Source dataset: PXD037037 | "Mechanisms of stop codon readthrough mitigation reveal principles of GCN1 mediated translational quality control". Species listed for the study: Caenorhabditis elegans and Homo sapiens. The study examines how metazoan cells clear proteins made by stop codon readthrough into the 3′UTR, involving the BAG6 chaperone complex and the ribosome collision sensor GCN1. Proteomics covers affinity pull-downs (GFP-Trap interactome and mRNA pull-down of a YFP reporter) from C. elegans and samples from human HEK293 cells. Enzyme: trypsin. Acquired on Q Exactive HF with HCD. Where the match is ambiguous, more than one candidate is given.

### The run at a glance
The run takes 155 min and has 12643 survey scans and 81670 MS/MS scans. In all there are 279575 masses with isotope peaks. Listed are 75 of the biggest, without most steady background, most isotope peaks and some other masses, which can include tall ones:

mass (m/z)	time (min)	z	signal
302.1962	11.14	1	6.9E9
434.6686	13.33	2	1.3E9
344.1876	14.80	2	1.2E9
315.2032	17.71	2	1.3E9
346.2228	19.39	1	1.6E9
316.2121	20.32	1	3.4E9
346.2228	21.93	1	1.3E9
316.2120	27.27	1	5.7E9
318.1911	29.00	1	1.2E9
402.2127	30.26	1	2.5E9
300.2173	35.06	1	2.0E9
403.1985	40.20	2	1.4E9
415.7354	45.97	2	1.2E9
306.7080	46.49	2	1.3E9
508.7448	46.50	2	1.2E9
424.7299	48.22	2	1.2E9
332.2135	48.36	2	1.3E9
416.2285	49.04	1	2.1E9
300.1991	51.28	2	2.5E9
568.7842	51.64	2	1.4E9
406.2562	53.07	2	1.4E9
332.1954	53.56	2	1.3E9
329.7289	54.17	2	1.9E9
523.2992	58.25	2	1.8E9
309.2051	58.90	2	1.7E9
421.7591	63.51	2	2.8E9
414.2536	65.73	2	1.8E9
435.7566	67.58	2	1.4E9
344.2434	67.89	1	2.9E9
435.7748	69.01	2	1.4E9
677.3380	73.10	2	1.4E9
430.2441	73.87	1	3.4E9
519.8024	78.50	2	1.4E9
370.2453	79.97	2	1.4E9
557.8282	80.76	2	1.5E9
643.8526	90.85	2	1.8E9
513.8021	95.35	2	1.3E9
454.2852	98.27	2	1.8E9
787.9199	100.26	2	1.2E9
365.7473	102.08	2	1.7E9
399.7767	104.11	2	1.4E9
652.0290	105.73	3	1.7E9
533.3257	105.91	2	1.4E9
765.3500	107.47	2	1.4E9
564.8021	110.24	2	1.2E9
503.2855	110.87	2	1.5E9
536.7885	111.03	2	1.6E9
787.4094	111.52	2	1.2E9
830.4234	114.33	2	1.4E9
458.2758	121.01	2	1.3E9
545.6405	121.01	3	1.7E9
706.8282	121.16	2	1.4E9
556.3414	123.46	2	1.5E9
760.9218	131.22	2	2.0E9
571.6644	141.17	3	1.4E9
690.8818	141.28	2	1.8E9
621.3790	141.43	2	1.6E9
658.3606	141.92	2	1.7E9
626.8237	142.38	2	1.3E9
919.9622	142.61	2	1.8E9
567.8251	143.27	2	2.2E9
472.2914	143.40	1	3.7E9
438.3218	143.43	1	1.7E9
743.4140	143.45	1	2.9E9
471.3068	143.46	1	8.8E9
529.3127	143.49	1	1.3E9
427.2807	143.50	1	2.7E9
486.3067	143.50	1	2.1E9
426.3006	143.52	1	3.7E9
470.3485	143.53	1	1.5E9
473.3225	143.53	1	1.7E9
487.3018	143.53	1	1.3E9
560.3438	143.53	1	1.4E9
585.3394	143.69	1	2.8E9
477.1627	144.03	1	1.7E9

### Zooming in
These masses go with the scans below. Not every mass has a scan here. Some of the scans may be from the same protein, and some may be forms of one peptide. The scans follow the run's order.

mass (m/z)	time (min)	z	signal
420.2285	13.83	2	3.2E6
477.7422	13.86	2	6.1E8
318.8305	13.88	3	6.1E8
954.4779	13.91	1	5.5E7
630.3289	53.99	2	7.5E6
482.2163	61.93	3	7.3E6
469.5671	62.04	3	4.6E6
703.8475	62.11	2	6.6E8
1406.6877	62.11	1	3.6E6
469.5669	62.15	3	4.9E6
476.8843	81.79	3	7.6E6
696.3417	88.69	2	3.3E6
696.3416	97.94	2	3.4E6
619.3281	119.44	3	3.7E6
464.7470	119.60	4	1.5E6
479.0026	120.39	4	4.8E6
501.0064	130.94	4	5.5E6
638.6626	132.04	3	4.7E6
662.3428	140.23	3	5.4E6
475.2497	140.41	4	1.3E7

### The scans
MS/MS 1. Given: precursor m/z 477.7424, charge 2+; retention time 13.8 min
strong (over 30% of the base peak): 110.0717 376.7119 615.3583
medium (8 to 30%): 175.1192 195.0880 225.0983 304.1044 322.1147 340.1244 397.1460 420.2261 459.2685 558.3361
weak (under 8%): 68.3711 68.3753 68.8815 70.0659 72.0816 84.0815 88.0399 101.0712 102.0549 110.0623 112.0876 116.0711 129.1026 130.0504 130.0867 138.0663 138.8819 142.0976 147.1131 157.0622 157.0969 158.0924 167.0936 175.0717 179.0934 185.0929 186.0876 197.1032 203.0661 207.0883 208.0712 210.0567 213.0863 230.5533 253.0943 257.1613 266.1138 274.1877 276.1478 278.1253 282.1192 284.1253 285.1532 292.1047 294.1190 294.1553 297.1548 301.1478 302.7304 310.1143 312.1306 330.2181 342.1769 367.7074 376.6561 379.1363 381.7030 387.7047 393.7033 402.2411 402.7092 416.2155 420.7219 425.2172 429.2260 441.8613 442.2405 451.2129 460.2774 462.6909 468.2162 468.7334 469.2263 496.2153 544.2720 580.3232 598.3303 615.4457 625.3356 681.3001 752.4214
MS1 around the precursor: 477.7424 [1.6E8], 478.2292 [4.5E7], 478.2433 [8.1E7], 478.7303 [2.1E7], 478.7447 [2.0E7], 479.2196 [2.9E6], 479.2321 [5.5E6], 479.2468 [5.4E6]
Match: DSHGVGQVR
Confidence: 0.99
Fragment assignments:
  615.3583 y6
  110.0717 imm(H)
  376.7119 y7++
  459.2685 y4
  175.1192 y1
  558.3361 y5
  322.1147 b3-H2O
  195.0880 HG internal
  340.1244 b3
  397.1460 b4
  225.0983 SH internal
  420.2261 y8++
  175.0717 a2
  257.1613 y2-NH3
  752.4214 y7
  598.3303 y6-NH3
  158.0924 y1-NH3
  468.7334 precursor-H2O++
  72.0816 imm(V)
  186.0876 GQ internal
  469.2263 precursor-NH3++
  197.1032 SH-CO internal
  274.1877 y2
  379.1363 b4-H2O
  285.1532 VGQ internal
  312.1306 a3
  294.1553 HGV internal
  129.1026 GV-CO internal
  282.1192 SHG internal
  167.0936 HG-CO internal
  496.2153 b5
  203.0661 b2
  112.0876 imm(R-NH3)
  442.2405 y4-NH3
  101.0712 imm(Q)
  88.0399 a1
  681.3001 b7
  157.0969 GV internal
  207.0883 SH-H2O internal
  402.2411 y3
  342.1769 GVGQ internal

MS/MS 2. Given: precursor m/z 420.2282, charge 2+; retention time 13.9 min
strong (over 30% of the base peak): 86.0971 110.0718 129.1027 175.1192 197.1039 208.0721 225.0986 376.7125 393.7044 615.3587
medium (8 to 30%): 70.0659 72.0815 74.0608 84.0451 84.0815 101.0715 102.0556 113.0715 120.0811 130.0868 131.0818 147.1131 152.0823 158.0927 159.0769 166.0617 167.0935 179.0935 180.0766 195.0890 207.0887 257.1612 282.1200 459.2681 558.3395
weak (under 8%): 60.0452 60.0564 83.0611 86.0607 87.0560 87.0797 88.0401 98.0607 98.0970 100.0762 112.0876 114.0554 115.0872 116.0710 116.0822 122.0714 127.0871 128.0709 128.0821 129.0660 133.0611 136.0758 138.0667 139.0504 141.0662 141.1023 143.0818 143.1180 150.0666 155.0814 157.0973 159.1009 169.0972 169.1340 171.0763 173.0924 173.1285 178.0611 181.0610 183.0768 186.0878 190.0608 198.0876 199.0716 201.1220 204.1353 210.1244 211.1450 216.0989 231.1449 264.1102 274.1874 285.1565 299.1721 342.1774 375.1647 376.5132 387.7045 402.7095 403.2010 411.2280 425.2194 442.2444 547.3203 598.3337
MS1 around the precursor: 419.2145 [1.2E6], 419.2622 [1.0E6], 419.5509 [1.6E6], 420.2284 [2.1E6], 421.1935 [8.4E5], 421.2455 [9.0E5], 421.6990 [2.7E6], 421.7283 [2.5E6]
Compared with scan 1, this peptide measures about 115.03 Da lighter. Shared peaks include that scan's y1, y2, y4, y5, y6 and y7++. Moved by the same mass: scan 1's b3 to 225.0986 (b2 here), b4 to 282.1200 (b3 here).
Match: SHGVGQVR
Confidence: 0.99
Fragment assignments:
  615.3587 y6
  225.0986 b2
  110.0718 imm(H)
  175.1192 y1
  376.7125 y7++
  197.1039 a2
  129.1027 GV-CO internal
  72.0815 imm(V)
  195.0890 HG internal
  167.0935 HG-CO internal
  84.0451 imm(Q-NH3)
  459.2681 y4
  101.0715 imm(Q)
  282.1200 b3
  558.3395 y5
  158.0927 y1-NH3
  207.0887 b2-H2O
  257.1612 y2-NH3
  112.0876 imm(R-NH3)
  186.0878 GQ internal
  157.0973 GV internal
  60.0452 a1
  264.1102 b3-H2O
  274.1874 y2
  598.3337 y6-NH3
  342.1774 GVGQ internal
  442.2444 y4-NH3
  285.1565 VGQ internal

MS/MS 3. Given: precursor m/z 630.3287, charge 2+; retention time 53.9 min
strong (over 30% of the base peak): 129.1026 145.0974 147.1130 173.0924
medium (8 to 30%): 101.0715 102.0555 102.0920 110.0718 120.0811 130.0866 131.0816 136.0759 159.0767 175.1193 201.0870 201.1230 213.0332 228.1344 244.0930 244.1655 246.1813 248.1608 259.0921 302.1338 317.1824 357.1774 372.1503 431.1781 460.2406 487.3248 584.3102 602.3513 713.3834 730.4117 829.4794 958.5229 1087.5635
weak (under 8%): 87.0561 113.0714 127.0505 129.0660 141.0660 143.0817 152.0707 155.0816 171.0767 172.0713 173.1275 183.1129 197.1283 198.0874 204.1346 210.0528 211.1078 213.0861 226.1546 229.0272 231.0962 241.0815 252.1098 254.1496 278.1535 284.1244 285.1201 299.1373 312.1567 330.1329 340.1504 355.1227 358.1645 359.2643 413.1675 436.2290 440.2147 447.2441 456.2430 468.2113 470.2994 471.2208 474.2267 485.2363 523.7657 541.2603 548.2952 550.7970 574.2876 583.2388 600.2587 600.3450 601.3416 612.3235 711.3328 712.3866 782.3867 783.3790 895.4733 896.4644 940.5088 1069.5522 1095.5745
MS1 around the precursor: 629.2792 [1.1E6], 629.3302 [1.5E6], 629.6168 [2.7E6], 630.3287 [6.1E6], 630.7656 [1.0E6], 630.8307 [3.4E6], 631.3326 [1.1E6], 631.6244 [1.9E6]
Match: TAEEVQDQIVK
Confidence: 0.99
Fragment assignments:
  145.0974 a2
  173.0924 b2
  147.1130 y1
  129.1026 y1-H2O
  730.4117 y6
  602.3513 y5
  130.0866 y1-NH3
  829.4794 y7
  1087.5635 y9
  958.5229 y8
  101.0715 imm(Q)
  259.0921 EE internal
  302.1338 b3
  102.0555 imm(E)
  713.3834 y6-NH3
  246.1813 y2
  244.0930 QD internal
  372.1503 QDQ internal
  201.0870 AE internal
  357.1774 EVQ internal
  431.1781 b4
  487.3248 y4
  228.1344 VQ internal
  241.0815 EE-H2O internal
  330.1329 AEE internal
  485.2363 QDQI internal
  359.2643 y3
  284.1244 b3-H2O
  155.0816 b2-H2O
  231.0962 EE-CO internal
  471.2208 VQDQ internal
  340.1504 EEV-H2O internal
  358.1645 EEV internal
  1069.5522 y9-H2O
  413.1675 b4-H2O
  470.2994 y4-NH3
  940.5088 y8-H2O
  456.2430 DQIV internal

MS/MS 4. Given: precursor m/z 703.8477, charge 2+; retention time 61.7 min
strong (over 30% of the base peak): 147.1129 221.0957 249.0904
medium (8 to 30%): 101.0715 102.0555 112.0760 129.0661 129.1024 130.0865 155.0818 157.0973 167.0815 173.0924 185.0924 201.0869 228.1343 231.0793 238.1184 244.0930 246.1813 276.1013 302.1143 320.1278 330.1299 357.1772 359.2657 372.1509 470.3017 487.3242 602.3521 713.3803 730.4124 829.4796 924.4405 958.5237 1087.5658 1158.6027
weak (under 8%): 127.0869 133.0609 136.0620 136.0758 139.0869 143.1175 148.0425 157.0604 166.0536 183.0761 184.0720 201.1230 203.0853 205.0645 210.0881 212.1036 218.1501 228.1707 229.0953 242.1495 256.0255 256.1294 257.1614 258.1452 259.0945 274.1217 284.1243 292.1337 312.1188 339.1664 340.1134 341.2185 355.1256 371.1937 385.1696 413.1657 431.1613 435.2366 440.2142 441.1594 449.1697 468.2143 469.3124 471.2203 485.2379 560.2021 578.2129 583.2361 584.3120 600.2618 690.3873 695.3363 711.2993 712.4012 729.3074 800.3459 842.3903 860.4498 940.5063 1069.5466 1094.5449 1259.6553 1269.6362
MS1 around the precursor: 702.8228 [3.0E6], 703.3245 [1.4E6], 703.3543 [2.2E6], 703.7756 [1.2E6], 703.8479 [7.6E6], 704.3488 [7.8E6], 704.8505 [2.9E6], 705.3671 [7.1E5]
Against scan 3, this peptide measures about 147.04 Da heavier. Recurring here: scan 3's y2, y3, y4, y5, y6, y7, y8 and y9. Shifted by that mass: scan 3's b2 to 320.1278 (b3 here), b3 to 449.1697 (b4 here), b4 to 578.2129 (b5 here).
Match: M(+15.99)TAEEVQDQIVK
Confidence: 0.99
Fragment assignments:
  249.0904 b2
  147.1129 y1
  221.0957 a2
  246.1813 y2
  730.4124 y6
  829.4796 y7
  1158.6027 y10
  1087.5658 y9
  320.1278 b3
  958.5237 y8
  201.0869 AE internal
  129.1024 y1-H2O
  602.3521 y5
  130.0865 y1-NH3
  487.3242 y4
  185.0924 b2-CH4SO
  244.0930 QD internal
  231.0793 b2-H2O
  372.1509 QDQ internal
  173.0924 TA internal
  359.2657 y3
  302.1143 b3-H2O
  155.0818 TA-H2O internal
  713.3803 y6-NH3
  357.1772 EVQ internal
  101.0715 imm(Q)
  330.1299 AEE internal
  102.0555 imm(E)
  228.1343 VQ internal
  470.3017 y4-NH3
  449.1697 b4
  259.0945 EE internal
  431.1613 b4-H2O
  183.0761 AE-H2O internal
  256.1294 b3-CH4SO
  1069.5466 y9-H2O
  471.2203 VQDQ internal
  578.2129 b5
  485.2379 QDQI internal
  312.1188 AEE-H2O internal
  1259.6553 y11
  560.2021 b5-H2O
  242.1495 QI internal
  469.3124 y4-H2O
  341.2185 QIV internal
  339.1664 EVQ-H2O internal
  940.5063 y8-H2O
  695.3363 precursor-NH3++
  385.1696 b4-CH4SO
  292.1337 a3
  228.1707 y2-H2O
  712.4012 y6-H2O

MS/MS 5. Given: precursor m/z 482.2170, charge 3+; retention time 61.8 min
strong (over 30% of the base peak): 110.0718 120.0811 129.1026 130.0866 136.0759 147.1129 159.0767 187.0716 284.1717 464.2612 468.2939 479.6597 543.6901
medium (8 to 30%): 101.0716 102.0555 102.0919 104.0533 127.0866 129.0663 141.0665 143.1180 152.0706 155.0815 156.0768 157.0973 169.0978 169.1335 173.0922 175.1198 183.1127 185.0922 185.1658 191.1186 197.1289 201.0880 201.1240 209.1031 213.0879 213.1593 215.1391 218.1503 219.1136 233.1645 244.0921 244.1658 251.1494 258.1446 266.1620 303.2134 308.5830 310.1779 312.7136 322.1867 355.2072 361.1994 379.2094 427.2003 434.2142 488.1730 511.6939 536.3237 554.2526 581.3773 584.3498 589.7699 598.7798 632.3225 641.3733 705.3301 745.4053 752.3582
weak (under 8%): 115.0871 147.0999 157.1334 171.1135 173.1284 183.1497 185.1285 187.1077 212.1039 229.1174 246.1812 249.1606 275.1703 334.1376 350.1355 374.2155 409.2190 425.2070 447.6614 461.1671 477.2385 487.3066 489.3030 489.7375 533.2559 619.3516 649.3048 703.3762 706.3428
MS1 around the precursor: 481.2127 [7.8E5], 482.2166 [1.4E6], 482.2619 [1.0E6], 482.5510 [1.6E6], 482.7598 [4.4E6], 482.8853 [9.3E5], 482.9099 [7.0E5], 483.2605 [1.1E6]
Match: unknown

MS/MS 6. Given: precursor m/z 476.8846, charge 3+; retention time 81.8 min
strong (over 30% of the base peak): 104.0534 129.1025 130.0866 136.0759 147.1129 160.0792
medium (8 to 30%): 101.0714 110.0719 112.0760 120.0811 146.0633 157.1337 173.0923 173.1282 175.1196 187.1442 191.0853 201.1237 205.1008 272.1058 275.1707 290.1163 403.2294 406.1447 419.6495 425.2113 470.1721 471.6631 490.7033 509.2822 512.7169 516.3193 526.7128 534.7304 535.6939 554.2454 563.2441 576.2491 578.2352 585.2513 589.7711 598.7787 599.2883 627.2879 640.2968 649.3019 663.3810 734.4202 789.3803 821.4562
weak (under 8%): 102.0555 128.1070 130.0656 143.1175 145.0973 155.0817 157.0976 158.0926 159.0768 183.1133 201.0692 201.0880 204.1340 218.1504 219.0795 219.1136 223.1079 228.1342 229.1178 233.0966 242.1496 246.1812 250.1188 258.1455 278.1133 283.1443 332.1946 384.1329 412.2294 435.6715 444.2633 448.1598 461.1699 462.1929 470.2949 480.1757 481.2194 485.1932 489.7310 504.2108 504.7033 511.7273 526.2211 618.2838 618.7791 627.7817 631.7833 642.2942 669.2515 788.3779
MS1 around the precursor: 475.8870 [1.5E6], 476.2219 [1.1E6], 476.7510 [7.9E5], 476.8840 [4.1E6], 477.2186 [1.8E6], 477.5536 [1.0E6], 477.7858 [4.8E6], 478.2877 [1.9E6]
Match: MTAEEVQDQIVK with a calcium ion in place of two protons (+37.947 Da); the site is not settled
Confidence: 0.40
Runners-up: something else, probability 0.60
Fragment assignments:
  104.0534 imm(M)
  129.1025 y1-H2O
  147.1129 y1
  130.0866 y1-NH3
  649.3019 y11++
  598.7787 y10++
  205.1008 a2
  640.2968 y5
  589.7711 y10-H2O++
  101.0714 imm(Q)
  425.2113 y7-H2O++
  233.0966 b2
  246.1812 y2
  102.0555 imm(E)
  489.7310 y8-H2O++
  470.2949 y4-NH3

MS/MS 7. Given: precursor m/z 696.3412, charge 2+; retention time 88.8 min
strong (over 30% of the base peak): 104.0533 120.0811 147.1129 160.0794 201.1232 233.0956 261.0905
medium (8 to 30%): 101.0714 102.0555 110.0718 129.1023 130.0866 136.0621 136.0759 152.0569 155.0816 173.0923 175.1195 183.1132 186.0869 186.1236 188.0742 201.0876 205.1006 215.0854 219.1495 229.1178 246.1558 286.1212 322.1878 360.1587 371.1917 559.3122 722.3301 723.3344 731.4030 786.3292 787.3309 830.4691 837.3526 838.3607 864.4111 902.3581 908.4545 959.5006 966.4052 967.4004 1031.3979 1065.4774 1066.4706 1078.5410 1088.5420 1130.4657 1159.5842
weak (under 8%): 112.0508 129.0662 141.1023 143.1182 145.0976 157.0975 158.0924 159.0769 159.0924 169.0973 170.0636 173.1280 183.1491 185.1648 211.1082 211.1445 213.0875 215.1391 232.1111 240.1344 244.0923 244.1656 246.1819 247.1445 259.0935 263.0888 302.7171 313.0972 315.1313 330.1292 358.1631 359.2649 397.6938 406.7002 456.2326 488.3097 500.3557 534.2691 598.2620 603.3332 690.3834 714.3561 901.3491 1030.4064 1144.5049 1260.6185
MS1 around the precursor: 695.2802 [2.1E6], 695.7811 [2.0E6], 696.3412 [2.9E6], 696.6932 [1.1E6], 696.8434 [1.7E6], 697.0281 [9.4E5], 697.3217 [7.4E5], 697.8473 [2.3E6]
Relative to scan 4, the neutral mass is about 15.01 Da lighter. Shared peaks include scan 4's y1, y2 and y3.
Match: MTAEEVQDQ(+0.98)IVK
Confidence: 0.98
Fragment assignments:
  233.0956 b2
  104.0533 imm(M)
  147.1129 y1
  205.1006 a2
  215.0854 b2-H2O
  129.1023 y1-H2O
  130.0866 y1-NH3
  286.1212 b3-H2O
  102.0555 imm(E)
  1159.5842 y10
  830.4691 y7
  731.4030 y6
  959.5006 y8
  1088.5420 y9
  101.0714 imm(Q)
  246.1819 y2
  330.1292 AEE internal
  488.3097 y4
  358.1631 EEV internal
  359.2649 y3
  714.3561 y6-NH3
  603.3332 y5
  1260.6185 y11

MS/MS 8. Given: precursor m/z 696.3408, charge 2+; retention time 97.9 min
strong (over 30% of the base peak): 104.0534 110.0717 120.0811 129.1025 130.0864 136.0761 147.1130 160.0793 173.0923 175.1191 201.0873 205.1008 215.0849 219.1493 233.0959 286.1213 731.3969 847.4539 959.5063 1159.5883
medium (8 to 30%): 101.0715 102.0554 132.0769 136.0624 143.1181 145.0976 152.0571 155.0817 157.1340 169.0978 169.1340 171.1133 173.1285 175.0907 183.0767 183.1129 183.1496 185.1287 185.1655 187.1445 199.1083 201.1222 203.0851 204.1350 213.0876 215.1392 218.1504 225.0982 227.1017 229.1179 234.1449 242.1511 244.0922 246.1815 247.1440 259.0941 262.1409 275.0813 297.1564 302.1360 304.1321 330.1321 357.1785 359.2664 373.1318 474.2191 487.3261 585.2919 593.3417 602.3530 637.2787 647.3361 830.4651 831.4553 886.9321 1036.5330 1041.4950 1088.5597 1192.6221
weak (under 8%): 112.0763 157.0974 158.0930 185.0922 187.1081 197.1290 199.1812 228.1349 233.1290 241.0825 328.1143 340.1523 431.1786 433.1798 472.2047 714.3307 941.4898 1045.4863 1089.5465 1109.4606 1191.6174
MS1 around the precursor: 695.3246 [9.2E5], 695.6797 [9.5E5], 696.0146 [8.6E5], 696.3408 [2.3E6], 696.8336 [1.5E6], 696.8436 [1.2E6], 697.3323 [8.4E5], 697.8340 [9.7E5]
The same precursor as scan 7, but 9 min later. A modification may sit on another residue here, which would move the fragments between the two sites. Shared peaks include that scan's y1, y2, y3, y6, y7, y8, y9 and y10.
Match: MTAEEVQ(+0.98)DQIVK
Confidence: 0.99
Fragment assignments:
  147.1130 y1
  205.1008 a2
  129.1025 y1-H2O
  215.0849 b2-H2O
  104.0534 imm(M)
  286.1213 b3-H2O
  233.0959 b2
  731.3969 y6
  130.0864 y1-NH3
  1159.5883 y10
  959.5063 y8
  830.4651 y7
  102.0554 imm(E)
  246.1815 y2
  101.0715 imm(Q)
  1088.5597 y9
  602.3530 y5
  330.1321 AEE internal
  487.3261 y4
  302.1360 TAE internal
  359.2664 y3
  304.1321 b3
  357.1785 DQI internal
  472.2047 VQ(+0.98)DQ internal
  431.1786 TAEE internal
  433.1798 b4
  941.4898 y8-H2O

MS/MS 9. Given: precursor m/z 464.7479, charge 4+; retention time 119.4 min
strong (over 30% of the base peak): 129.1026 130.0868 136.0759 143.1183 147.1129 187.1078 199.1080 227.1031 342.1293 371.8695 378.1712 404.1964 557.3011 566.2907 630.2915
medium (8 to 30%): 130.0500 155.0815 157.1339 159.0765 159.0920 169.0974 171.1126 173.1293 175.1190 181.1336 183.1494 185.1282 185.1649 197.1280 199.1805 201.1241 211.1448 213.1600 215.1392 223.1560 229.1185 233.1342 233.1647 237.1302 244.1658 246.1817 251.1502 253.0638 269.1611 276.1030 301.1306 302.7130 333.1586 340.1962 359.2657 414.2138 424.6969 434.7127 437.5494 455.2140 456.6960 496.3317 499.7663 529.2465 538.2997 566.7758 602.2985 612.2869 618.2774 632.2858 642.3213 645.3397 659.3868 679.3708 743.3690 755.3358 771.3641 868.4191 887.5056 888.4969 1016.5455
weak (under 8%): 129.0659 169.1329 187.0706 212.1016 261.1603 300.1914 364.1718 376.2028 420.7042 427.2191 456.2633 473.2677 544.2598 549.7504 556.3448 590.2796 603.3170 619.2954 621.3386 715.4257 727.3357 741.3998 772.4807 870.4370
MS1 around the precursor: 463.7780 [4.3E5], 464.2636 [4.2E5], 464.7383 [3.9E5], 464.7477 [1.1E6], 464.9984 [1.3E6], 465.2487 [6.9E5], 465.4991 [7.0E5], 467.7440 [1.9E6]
Match: KGM(+15.99)APELPEDLYHLVK
Confidence: 0.99
Fragment assignments:
  630.2915 b6
  404.1964 b4
  147.1129 y1
  129.1026 y1-H2O
  130.0868 y1-NH3
  136.0759 imm(Y)
  371.8695 y9+++
  342.1293 PED internal
  566.2907 b6-CH4SO
  557.3011 y9++
  1016.5455 y8
  887.5056 y7
  246.1817 y2
  340.1962 b4-CH4SO
  659.3868 y5
  755.3358 PEDLYH internal
  602.2985 a6
  414.2138 LYH internal
  455.2140 LPED internal
  359.2657 y3
  499.7663 y8-H2O++
  276.1030 GM(+15.99)A internal
  618.2774 PEDLY internal
  333.1586 b3
  169.0974 b2-NH3
  269.1611 b3-CH4SO
  612.2869 b6-H2O
  743.3690 b7
  376.2028 a4
  772.4807 y6

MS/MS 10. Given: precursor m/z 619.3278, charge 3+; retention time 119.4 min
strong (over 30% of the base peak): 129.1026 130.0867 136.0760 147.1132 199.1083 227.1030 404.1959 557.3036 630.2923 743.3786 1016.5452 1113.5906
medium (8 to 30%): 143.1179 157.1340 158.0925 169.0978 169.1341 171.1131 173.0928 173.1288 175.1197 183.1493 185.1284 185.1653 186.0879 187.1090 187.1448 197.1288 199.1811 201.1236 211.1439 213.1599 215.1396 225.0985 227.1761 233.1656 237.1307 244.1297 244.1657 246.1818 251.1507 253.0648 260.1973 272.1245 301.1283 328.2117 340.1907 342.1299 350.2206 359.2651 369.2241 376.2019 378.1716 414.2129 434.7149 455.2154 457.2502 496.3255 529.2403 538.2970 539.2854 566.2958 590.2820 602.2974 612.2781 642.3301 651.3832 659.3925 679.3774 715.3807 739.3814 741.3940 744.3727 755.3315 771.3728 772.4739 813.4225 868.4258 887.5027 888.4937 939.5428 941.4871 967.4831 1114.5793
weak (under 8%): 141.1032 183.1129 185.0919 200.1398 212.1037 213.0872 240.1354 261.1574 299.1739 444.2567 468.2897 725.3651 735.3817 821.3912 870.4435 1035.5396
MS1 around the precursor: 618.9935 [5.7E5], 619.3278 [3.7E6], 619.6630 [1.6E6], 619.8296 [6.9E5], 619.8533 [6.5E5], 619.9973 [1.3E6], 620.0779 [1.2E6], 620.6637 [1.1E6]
Same neutral mass as scan 9, in a different charge state and at about the same time. The peaks in common include scan 9's y1, y2, y3, y5, y6, y7, y8 and y9++.
Match: KGM(+15.99)APELPEDLYHLVK
Confidence: 0.99
Fragment assignments:
  630.2923 b6
  147.1132 y1
  743.3786 b7
  129.1026 y1-H2O
  1113.5906 y9
  404.1959 b4
  130.0867 y1-NH3
  557.3036 y9++
  136.0760 imm(Y)
  1016.5452 y8
  566.2958 b6-CH4SO
  887.5027 y7
  342.1299 PED internal
  679.3774 b7-CH4SO
  715.3807 a7
  659.3925 y5
  496.3255 y4
  414.2129 LYH internal
  602.2974 a6
  529.2403 DLYH internal
  246.1818 y2
  169.0978 b2-NH3
  612.2781 b6-H2O
  359.2651 y3
  772.4739 y6
  455.2154 LPED internal
  376.2019 a4
  350.2206 HLV internal
  725.3651 b7-H2O
  444.2567 y7++

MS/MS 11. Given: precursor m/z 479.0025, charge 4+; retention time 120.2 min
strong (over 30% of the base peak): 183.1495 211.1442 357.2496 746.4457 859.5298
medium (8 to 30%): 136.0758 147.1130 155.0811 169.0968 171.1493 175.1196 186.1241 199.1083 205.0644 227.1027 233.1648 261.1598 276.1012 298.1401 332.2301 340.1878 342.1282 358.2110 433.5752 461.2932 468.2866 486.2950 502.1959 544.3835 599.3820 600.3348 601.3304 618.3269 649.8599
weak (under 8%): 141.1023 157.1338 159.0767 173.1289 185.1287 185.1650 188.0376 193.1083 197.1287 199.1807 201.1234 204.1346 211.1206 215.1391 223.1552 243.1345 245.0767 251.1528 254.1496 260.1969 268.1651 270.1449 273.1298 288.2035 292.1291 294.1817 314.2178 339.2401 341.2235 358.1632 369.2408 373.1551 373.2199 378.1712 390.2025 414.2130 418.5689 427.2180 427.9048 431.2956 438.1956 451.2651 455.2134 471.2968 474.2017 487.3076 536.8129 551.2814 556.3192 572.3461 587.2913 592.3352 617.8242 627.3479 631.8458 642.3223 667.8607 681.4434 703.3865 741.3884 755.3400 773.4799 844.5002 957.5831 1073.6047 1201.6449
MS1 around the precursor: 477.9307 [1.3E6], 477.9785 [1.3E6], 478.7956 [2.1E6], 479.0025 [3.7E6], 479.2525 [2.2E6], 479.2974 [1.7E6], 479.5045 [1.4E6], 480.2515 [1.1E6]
Match: GM(+15.99)APELPEDLYHLVK(+57.02)K
Confidence: 0.65
Runners-up: GM(+15.99)APELPEDLYHLVKK(+57.02), probability 0.10; something else, probability 0.25
Same sequence; the site is what is uncertain.
Fragment assignments (top candidate):
  147.1130 y1
  649.8599 y10++
  205.0644 b2
  276.1012 b3
  358.2110 y8+++
  433.5752 y10+++
  502.1959 b5
  332.2301 y2
  136.0758 imm(Y)
  544.3835 y4
  601.3304 y9++
  681.4434 y5
  431.2956 y3
  438.1956 b5-CH4SO
  844.5002 y6
  474.2017 a5
  341.2235 y5++
  536.8129 y8++
  551.2814 b6-CH4SO
  592.3352 y9-H2O++
  314.2178 y2-H2O
  957.5831 y7
  373.1551 b4
  1201.6449 y9

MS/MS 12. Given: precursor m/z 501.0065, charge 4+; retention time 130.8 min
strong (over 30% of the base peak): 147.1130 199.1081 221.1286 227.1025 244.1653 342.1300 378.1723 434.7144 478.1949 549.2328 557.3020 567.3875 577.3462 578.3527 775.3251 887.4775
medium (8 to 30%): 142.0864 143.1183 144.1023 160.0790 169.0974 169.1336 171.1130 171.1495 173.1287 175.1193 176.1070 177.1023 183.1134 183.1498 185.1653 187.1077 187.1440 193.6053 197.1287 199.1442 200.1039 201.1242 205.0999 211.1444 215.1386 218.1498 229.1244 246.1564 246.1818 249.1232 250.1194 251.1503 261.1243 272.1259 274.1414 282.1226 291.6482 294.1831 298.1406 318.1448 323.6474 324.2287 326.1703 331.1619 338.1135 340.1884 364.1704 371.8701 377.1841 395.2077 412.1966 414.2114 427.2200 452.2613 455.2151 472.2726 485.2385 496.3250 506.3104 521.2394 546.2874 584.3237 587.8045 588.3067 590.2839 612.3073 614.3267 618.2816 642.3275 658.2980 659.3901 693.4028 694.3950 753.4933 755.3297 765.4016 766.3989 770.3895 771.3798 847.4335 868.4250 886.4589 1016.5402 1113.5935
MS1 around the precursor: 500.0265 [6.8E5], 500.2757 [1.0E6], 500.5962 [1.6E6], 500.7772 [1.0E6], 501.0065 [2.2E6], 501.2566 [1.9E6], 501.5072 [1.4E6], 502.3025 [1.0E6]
Relative to scan 9, the neutral mass is about 145.03 Da heavier. Recurring here: that scan's y1, y2, y5, y8, y9++ and y9+++. Moved by the same mass: that scan's b3 to 478.1949 (b4 here), b4 to 549.2328 (b5 here), b6 to 775.3251 (b7 here).
Match: SK(+58.01)GM(+15.99)APELPEDLYHLVK
Confidence: 0.70
Runners-up: something else, probability 0.30
Fragment assignments:
  557.3020 y9++
  549.2328 b5
  147.1130 y1
  342.1300 PED internal
  478.1949 b4
  775.3251 b7
  1016.5402 y8
  371.8701 y9+++
  414.2114 LYH internal
  331.1619 b3
  659.3901 y5
  246.1818 y2
  496.3250 y4
  521.2394 a5
  485.2385 b5-CH4SO
  618.2816 PEDLY internal
  455.2151 LPED internal
  1113.5935 y9
  340.1884 PEL internal
  323.6474 b6++
  274.1414 b2
  298.1406 APE internal

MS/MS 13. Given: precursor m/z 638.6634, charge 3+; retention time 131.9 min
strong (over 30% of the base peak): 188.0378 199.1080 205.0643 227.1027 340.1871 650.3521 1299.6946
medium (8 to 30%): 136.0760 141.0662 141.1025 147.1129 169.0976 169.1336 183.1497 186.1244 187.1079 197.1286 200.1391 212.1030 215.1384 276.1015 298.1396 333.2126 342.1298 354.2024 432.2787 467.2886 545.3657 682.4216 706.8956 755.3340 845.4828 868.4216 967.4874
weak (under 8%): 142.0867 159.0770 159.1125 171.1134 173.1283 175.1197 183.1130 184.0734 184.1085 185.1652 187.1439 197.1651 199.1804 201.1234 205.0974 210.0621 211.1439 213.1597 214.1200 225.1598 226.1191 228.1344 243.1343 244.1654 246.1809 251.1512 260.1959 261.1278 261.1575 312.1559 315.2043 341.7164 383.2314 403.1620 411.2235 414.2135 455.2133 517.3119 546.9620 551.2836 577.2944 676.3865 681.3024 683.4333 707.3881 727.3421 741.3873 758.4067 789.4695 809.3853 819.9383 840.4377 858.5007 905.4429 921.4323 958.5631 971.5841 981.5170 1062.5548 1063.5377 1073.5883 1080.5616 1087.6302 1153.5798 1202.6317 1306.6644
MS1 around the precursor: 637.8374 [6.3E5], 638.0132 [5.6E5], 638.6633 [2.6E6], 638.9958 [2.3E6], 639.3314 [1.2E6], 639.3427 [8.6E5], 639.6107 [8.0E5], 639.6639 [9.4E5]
Match: GM(+15.99)APELPEDLYHLVK(+58.01)K
Confidence: 0.70
Runners-up: something else, probability 0.30
Fragment assignments:
  205.0643 b2
  650.3521 y10++
  1299.6946 y10
  340.1871 PEL internal
  298.1396 APE internal
  147.1129 y1
  333.2126 y2
  276.1015 b3
  136.0760 imm(Y)
  141.0662 b2-CH4SO
  682.4216 y5
  212.1030 b3-CH4SO
  342.1298 PED internal
  706.8956 y11++
  545.3657 y4
  755.3340 PEDLYH internal
  845.4828 y6
  432.2787 y3
  546.9620 y13+++
  1073.5883 y8
  414.2135 LYH internal
  455.2133 LPED internal
  411.2235 APEL internal
  1202.6317 y9
  819.9383 y13++
  958.5631 y7
  551.2836 b6-CH4SO
  341.7164 y5++
  315.2043 y2-H2O

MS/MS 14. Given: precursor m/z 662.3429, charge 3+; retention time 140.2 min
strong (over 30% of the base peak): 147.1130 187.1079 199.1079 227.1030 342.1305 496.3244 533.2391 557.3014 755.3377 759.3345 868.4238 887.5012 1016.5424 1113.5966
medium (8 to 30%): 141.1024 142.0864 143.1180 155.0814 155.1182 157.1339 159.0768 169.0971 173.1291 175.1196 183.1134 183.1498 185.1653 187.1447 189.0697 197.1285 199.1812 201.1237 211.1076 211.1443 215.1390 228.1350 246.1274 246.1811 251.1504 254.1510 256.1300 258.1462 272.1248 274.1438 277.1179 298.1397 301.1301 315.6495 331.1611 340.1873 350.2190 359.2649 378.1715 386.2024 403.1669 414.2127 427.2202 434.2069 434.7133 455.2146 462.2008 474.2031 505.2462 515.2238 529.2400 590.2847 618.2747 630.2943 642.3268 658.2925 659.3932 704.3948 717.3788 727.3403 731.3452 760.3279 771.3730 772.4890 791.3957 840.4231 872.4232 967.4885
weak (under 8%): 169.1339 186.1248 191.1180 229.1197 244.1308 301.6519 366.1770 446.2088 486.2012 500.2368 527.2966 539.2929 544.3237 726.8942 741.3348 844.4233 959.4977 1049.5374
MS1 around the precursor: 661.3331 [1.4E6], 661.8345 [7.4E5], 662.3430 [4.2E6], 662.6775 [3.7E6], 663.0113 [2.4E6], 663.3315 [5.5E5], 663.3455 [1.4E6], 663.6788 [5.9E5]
Relative to scan 9, the neutral mass is about 129.04 Da heavier. Recurring here: that scan's y1, y2, y3, y5, y7, y8 and y9++. Moved by the same mass: that scan's b3 to 462.2008 (b4 here), b4 to 533.2391 (b5 here), b6 to 759.3345 (b7 here), b7 to 872.4232 (b8 here).
Match: SK(+58.01)GMAPELPEDLYHLVK
Confidence: 0.70
Runners-up: something else, probability 0.30
Fragment assignments:
  533.2391 b5
  1113.5966 y9
  557.3014 y9++
  759.3345 b7
  755.3377 PEDLYH internal
  147.1130 y1
  887.5012 y7
  496.3244 y4
  342.1305 PED internal
  1016.5424 y8
  340.1873 PEL internal
  246.1811 y2
  462.2008 b4
  331.1611 b3
  414.2127 LYH internal
  274.1438 b2
  298.1397 APE internal
  659.3932 y5
  872.4232 b8
  455.2146 LPED internal
  505.2462 a5
  315.6495 b6++
  630.2943 b6
  256.1300 b2-H2O
  618.2747 PEDLY internal
  515.2238 b5-H2O
  350.2190 HLV internal
  359.2649 y3
  731.3452 a7
  434.2069 a4
  529.2400 DLYH internal
  446.2088 K(+58.01)GMA internal
  726.8942 y12++
  527.2966 LYHL internal
  844.4233 a8

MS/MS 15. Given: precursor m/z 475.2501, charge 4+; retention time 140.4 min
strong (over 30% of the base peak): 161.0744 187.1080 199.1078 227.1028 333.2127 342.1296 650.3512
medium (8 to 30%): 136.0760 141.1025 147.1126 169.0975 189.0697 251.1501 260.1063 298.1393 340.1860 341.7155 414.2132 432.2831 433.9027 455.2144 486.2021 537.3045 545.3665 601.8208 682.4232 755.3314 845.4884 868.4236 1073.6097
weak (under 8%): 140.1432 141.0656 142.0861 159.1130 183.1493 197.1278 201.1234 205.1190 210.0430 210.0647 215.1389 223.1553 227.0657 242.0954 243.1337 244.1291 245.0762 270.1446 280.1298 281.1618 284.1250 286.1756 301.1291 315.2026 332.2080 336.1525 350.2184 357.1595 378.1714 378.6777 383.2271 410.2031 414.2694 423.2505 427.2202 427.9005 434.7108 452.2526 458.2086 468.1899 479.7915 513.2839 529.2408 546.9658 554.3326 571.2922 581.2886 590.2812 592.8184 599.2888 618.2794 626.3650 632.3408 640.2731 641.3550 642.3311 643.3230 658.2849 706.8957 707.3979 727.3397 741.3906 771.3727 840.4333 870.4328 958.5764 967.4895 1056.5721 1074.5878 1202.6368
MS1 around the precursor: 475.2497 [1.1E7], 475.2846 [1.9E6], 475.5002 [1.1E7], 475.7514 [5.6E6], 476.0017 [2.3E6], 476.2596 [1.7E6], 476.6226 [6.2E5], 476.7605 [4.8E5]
Match: GMAPELPEDLYHLVK(+58.01)K
Confidence: 0.65
Runners-up: GMAPELPEDLYHLVKK(+58.01), probability 0.10; something else, probability 0.25
Same sequence; the site is what is uncertain.
Fragment assignments (top candidate):
  342.1296 PED internal
  650.3512 y10++
  161.0744 a2
  333.2127 y2
  189.0697 b2
  298.1393 APE internal
  682.4232 y5
  433.9027 y10+++
  545.3665 y4
  432.2831 y3
  486.2021 b5
  340.1860 PEL internal
  260.1063 b3
  147.1126 y1
  136.0760 imm(Y)
  537.3045 y8++
  755.3314 PEDLYH internal
  455.2144 LPED internal
  845.4884 y6
  414.2132 LYH internal
  601.8208 y9++
  341.7155 y5++
  1073.6097 y8
  357.1595 b4
  315.2026 y2-H2O
  592.8184 y9-H2O++
  458.2086 a5
  350.2184 HLV internal
  618.2794 PEDLY internal
  529.2408 DLYH internal
  479.7915 y7++
  423.2505 y6++
  707.3979 y11++ iso1
  1202.6368 y9
  958.5764 y7
  571.2922 a6
  546.9658 y13+++
  599.2888 b6
  468.1899 b5-H2O
  513.2839 YHLV internal
  242.0954 b3-H2O
  706.8957 y11++
  641.3550 y10-H2O++
  1056.5721 y8-NH3
  414.2694 y3-H2O
  280.1298 APE-H2O internal

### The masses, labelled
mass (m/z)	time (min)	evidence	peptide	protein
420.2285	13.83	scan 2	SHGVGQVR	rps-13
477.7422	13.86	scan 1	DSHGVGQVR	rps-13
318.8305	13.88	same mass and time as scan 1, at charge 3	DSHGVGQVR	rps-13
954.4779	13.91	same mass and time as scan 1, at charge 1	DSHGVGQVR	rps-13
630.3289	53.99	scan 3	TAEEVQDQIVK	rps-13
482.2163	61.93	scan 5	unassigned	-
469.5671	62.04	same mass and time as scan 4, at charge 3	M(+15.99)TAEEVQDQIVK	rps-13
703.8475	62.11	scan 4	M(+15.99)TAEEVQDQIVK	rps-13
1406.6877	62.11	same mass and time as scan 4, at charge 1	M(+15.99)TAEEVQDQIVK	rps-13
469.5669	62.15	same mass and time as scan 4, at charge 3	M(+15.99)TAEEVQDQIVK	rps-13
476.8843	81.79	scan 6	MTAEEVQDQIVK and a calcium ion in place of two protons (+37.947 Da), position not fixed by the fragments (only a guess)	rps-13, if the peptide is right
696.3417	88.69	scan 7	MTAEEVQDQ(+0.98)IVK	rps-13
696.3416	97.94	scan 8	MTAEEVQ(+0.98)DQIVK	rps-13
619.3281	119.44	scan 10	KGM(+15.99)APELPEDLYHLVK	rps-13
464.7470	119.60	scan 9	KGM(+15.99)APELPEDLYHLVK	rps-13
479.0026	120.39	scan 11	GM(+15.99)APELPEDLYHLVK(+57.02)K (uncertain)	rps-13, if the peptide is right
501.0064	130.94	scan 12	SK(+58.01)GM(+15.99)APELPEDLYHLVK (uncertain)	rps-13, if the peptide is right
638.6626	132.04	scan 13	GM(+15.99)APELPEDLYHLVK(+58.01)K (uncertain)	rps-13, if the peptide is right
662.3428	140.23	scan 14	SK(+58.01)GMAPELPEDLYHLVK (uncertain)	rps-13, if the peptide is right
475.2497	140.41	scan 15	GMAPELPEDLYHLVK(+58.01)K (uncertain)	rps-13, if the peptide is right

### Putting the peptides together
- Scans 1, 2, 3, 4, 7, 8, 9 and 10: 5 peptides of Small ribosomal subunit protein uS15 (rps-13, P51404). These scans cover residues 28-39, 56-64 and 78-93 of its 151 residues. Scans 6, 11, 12, 13, 14 and 15 may belong here too.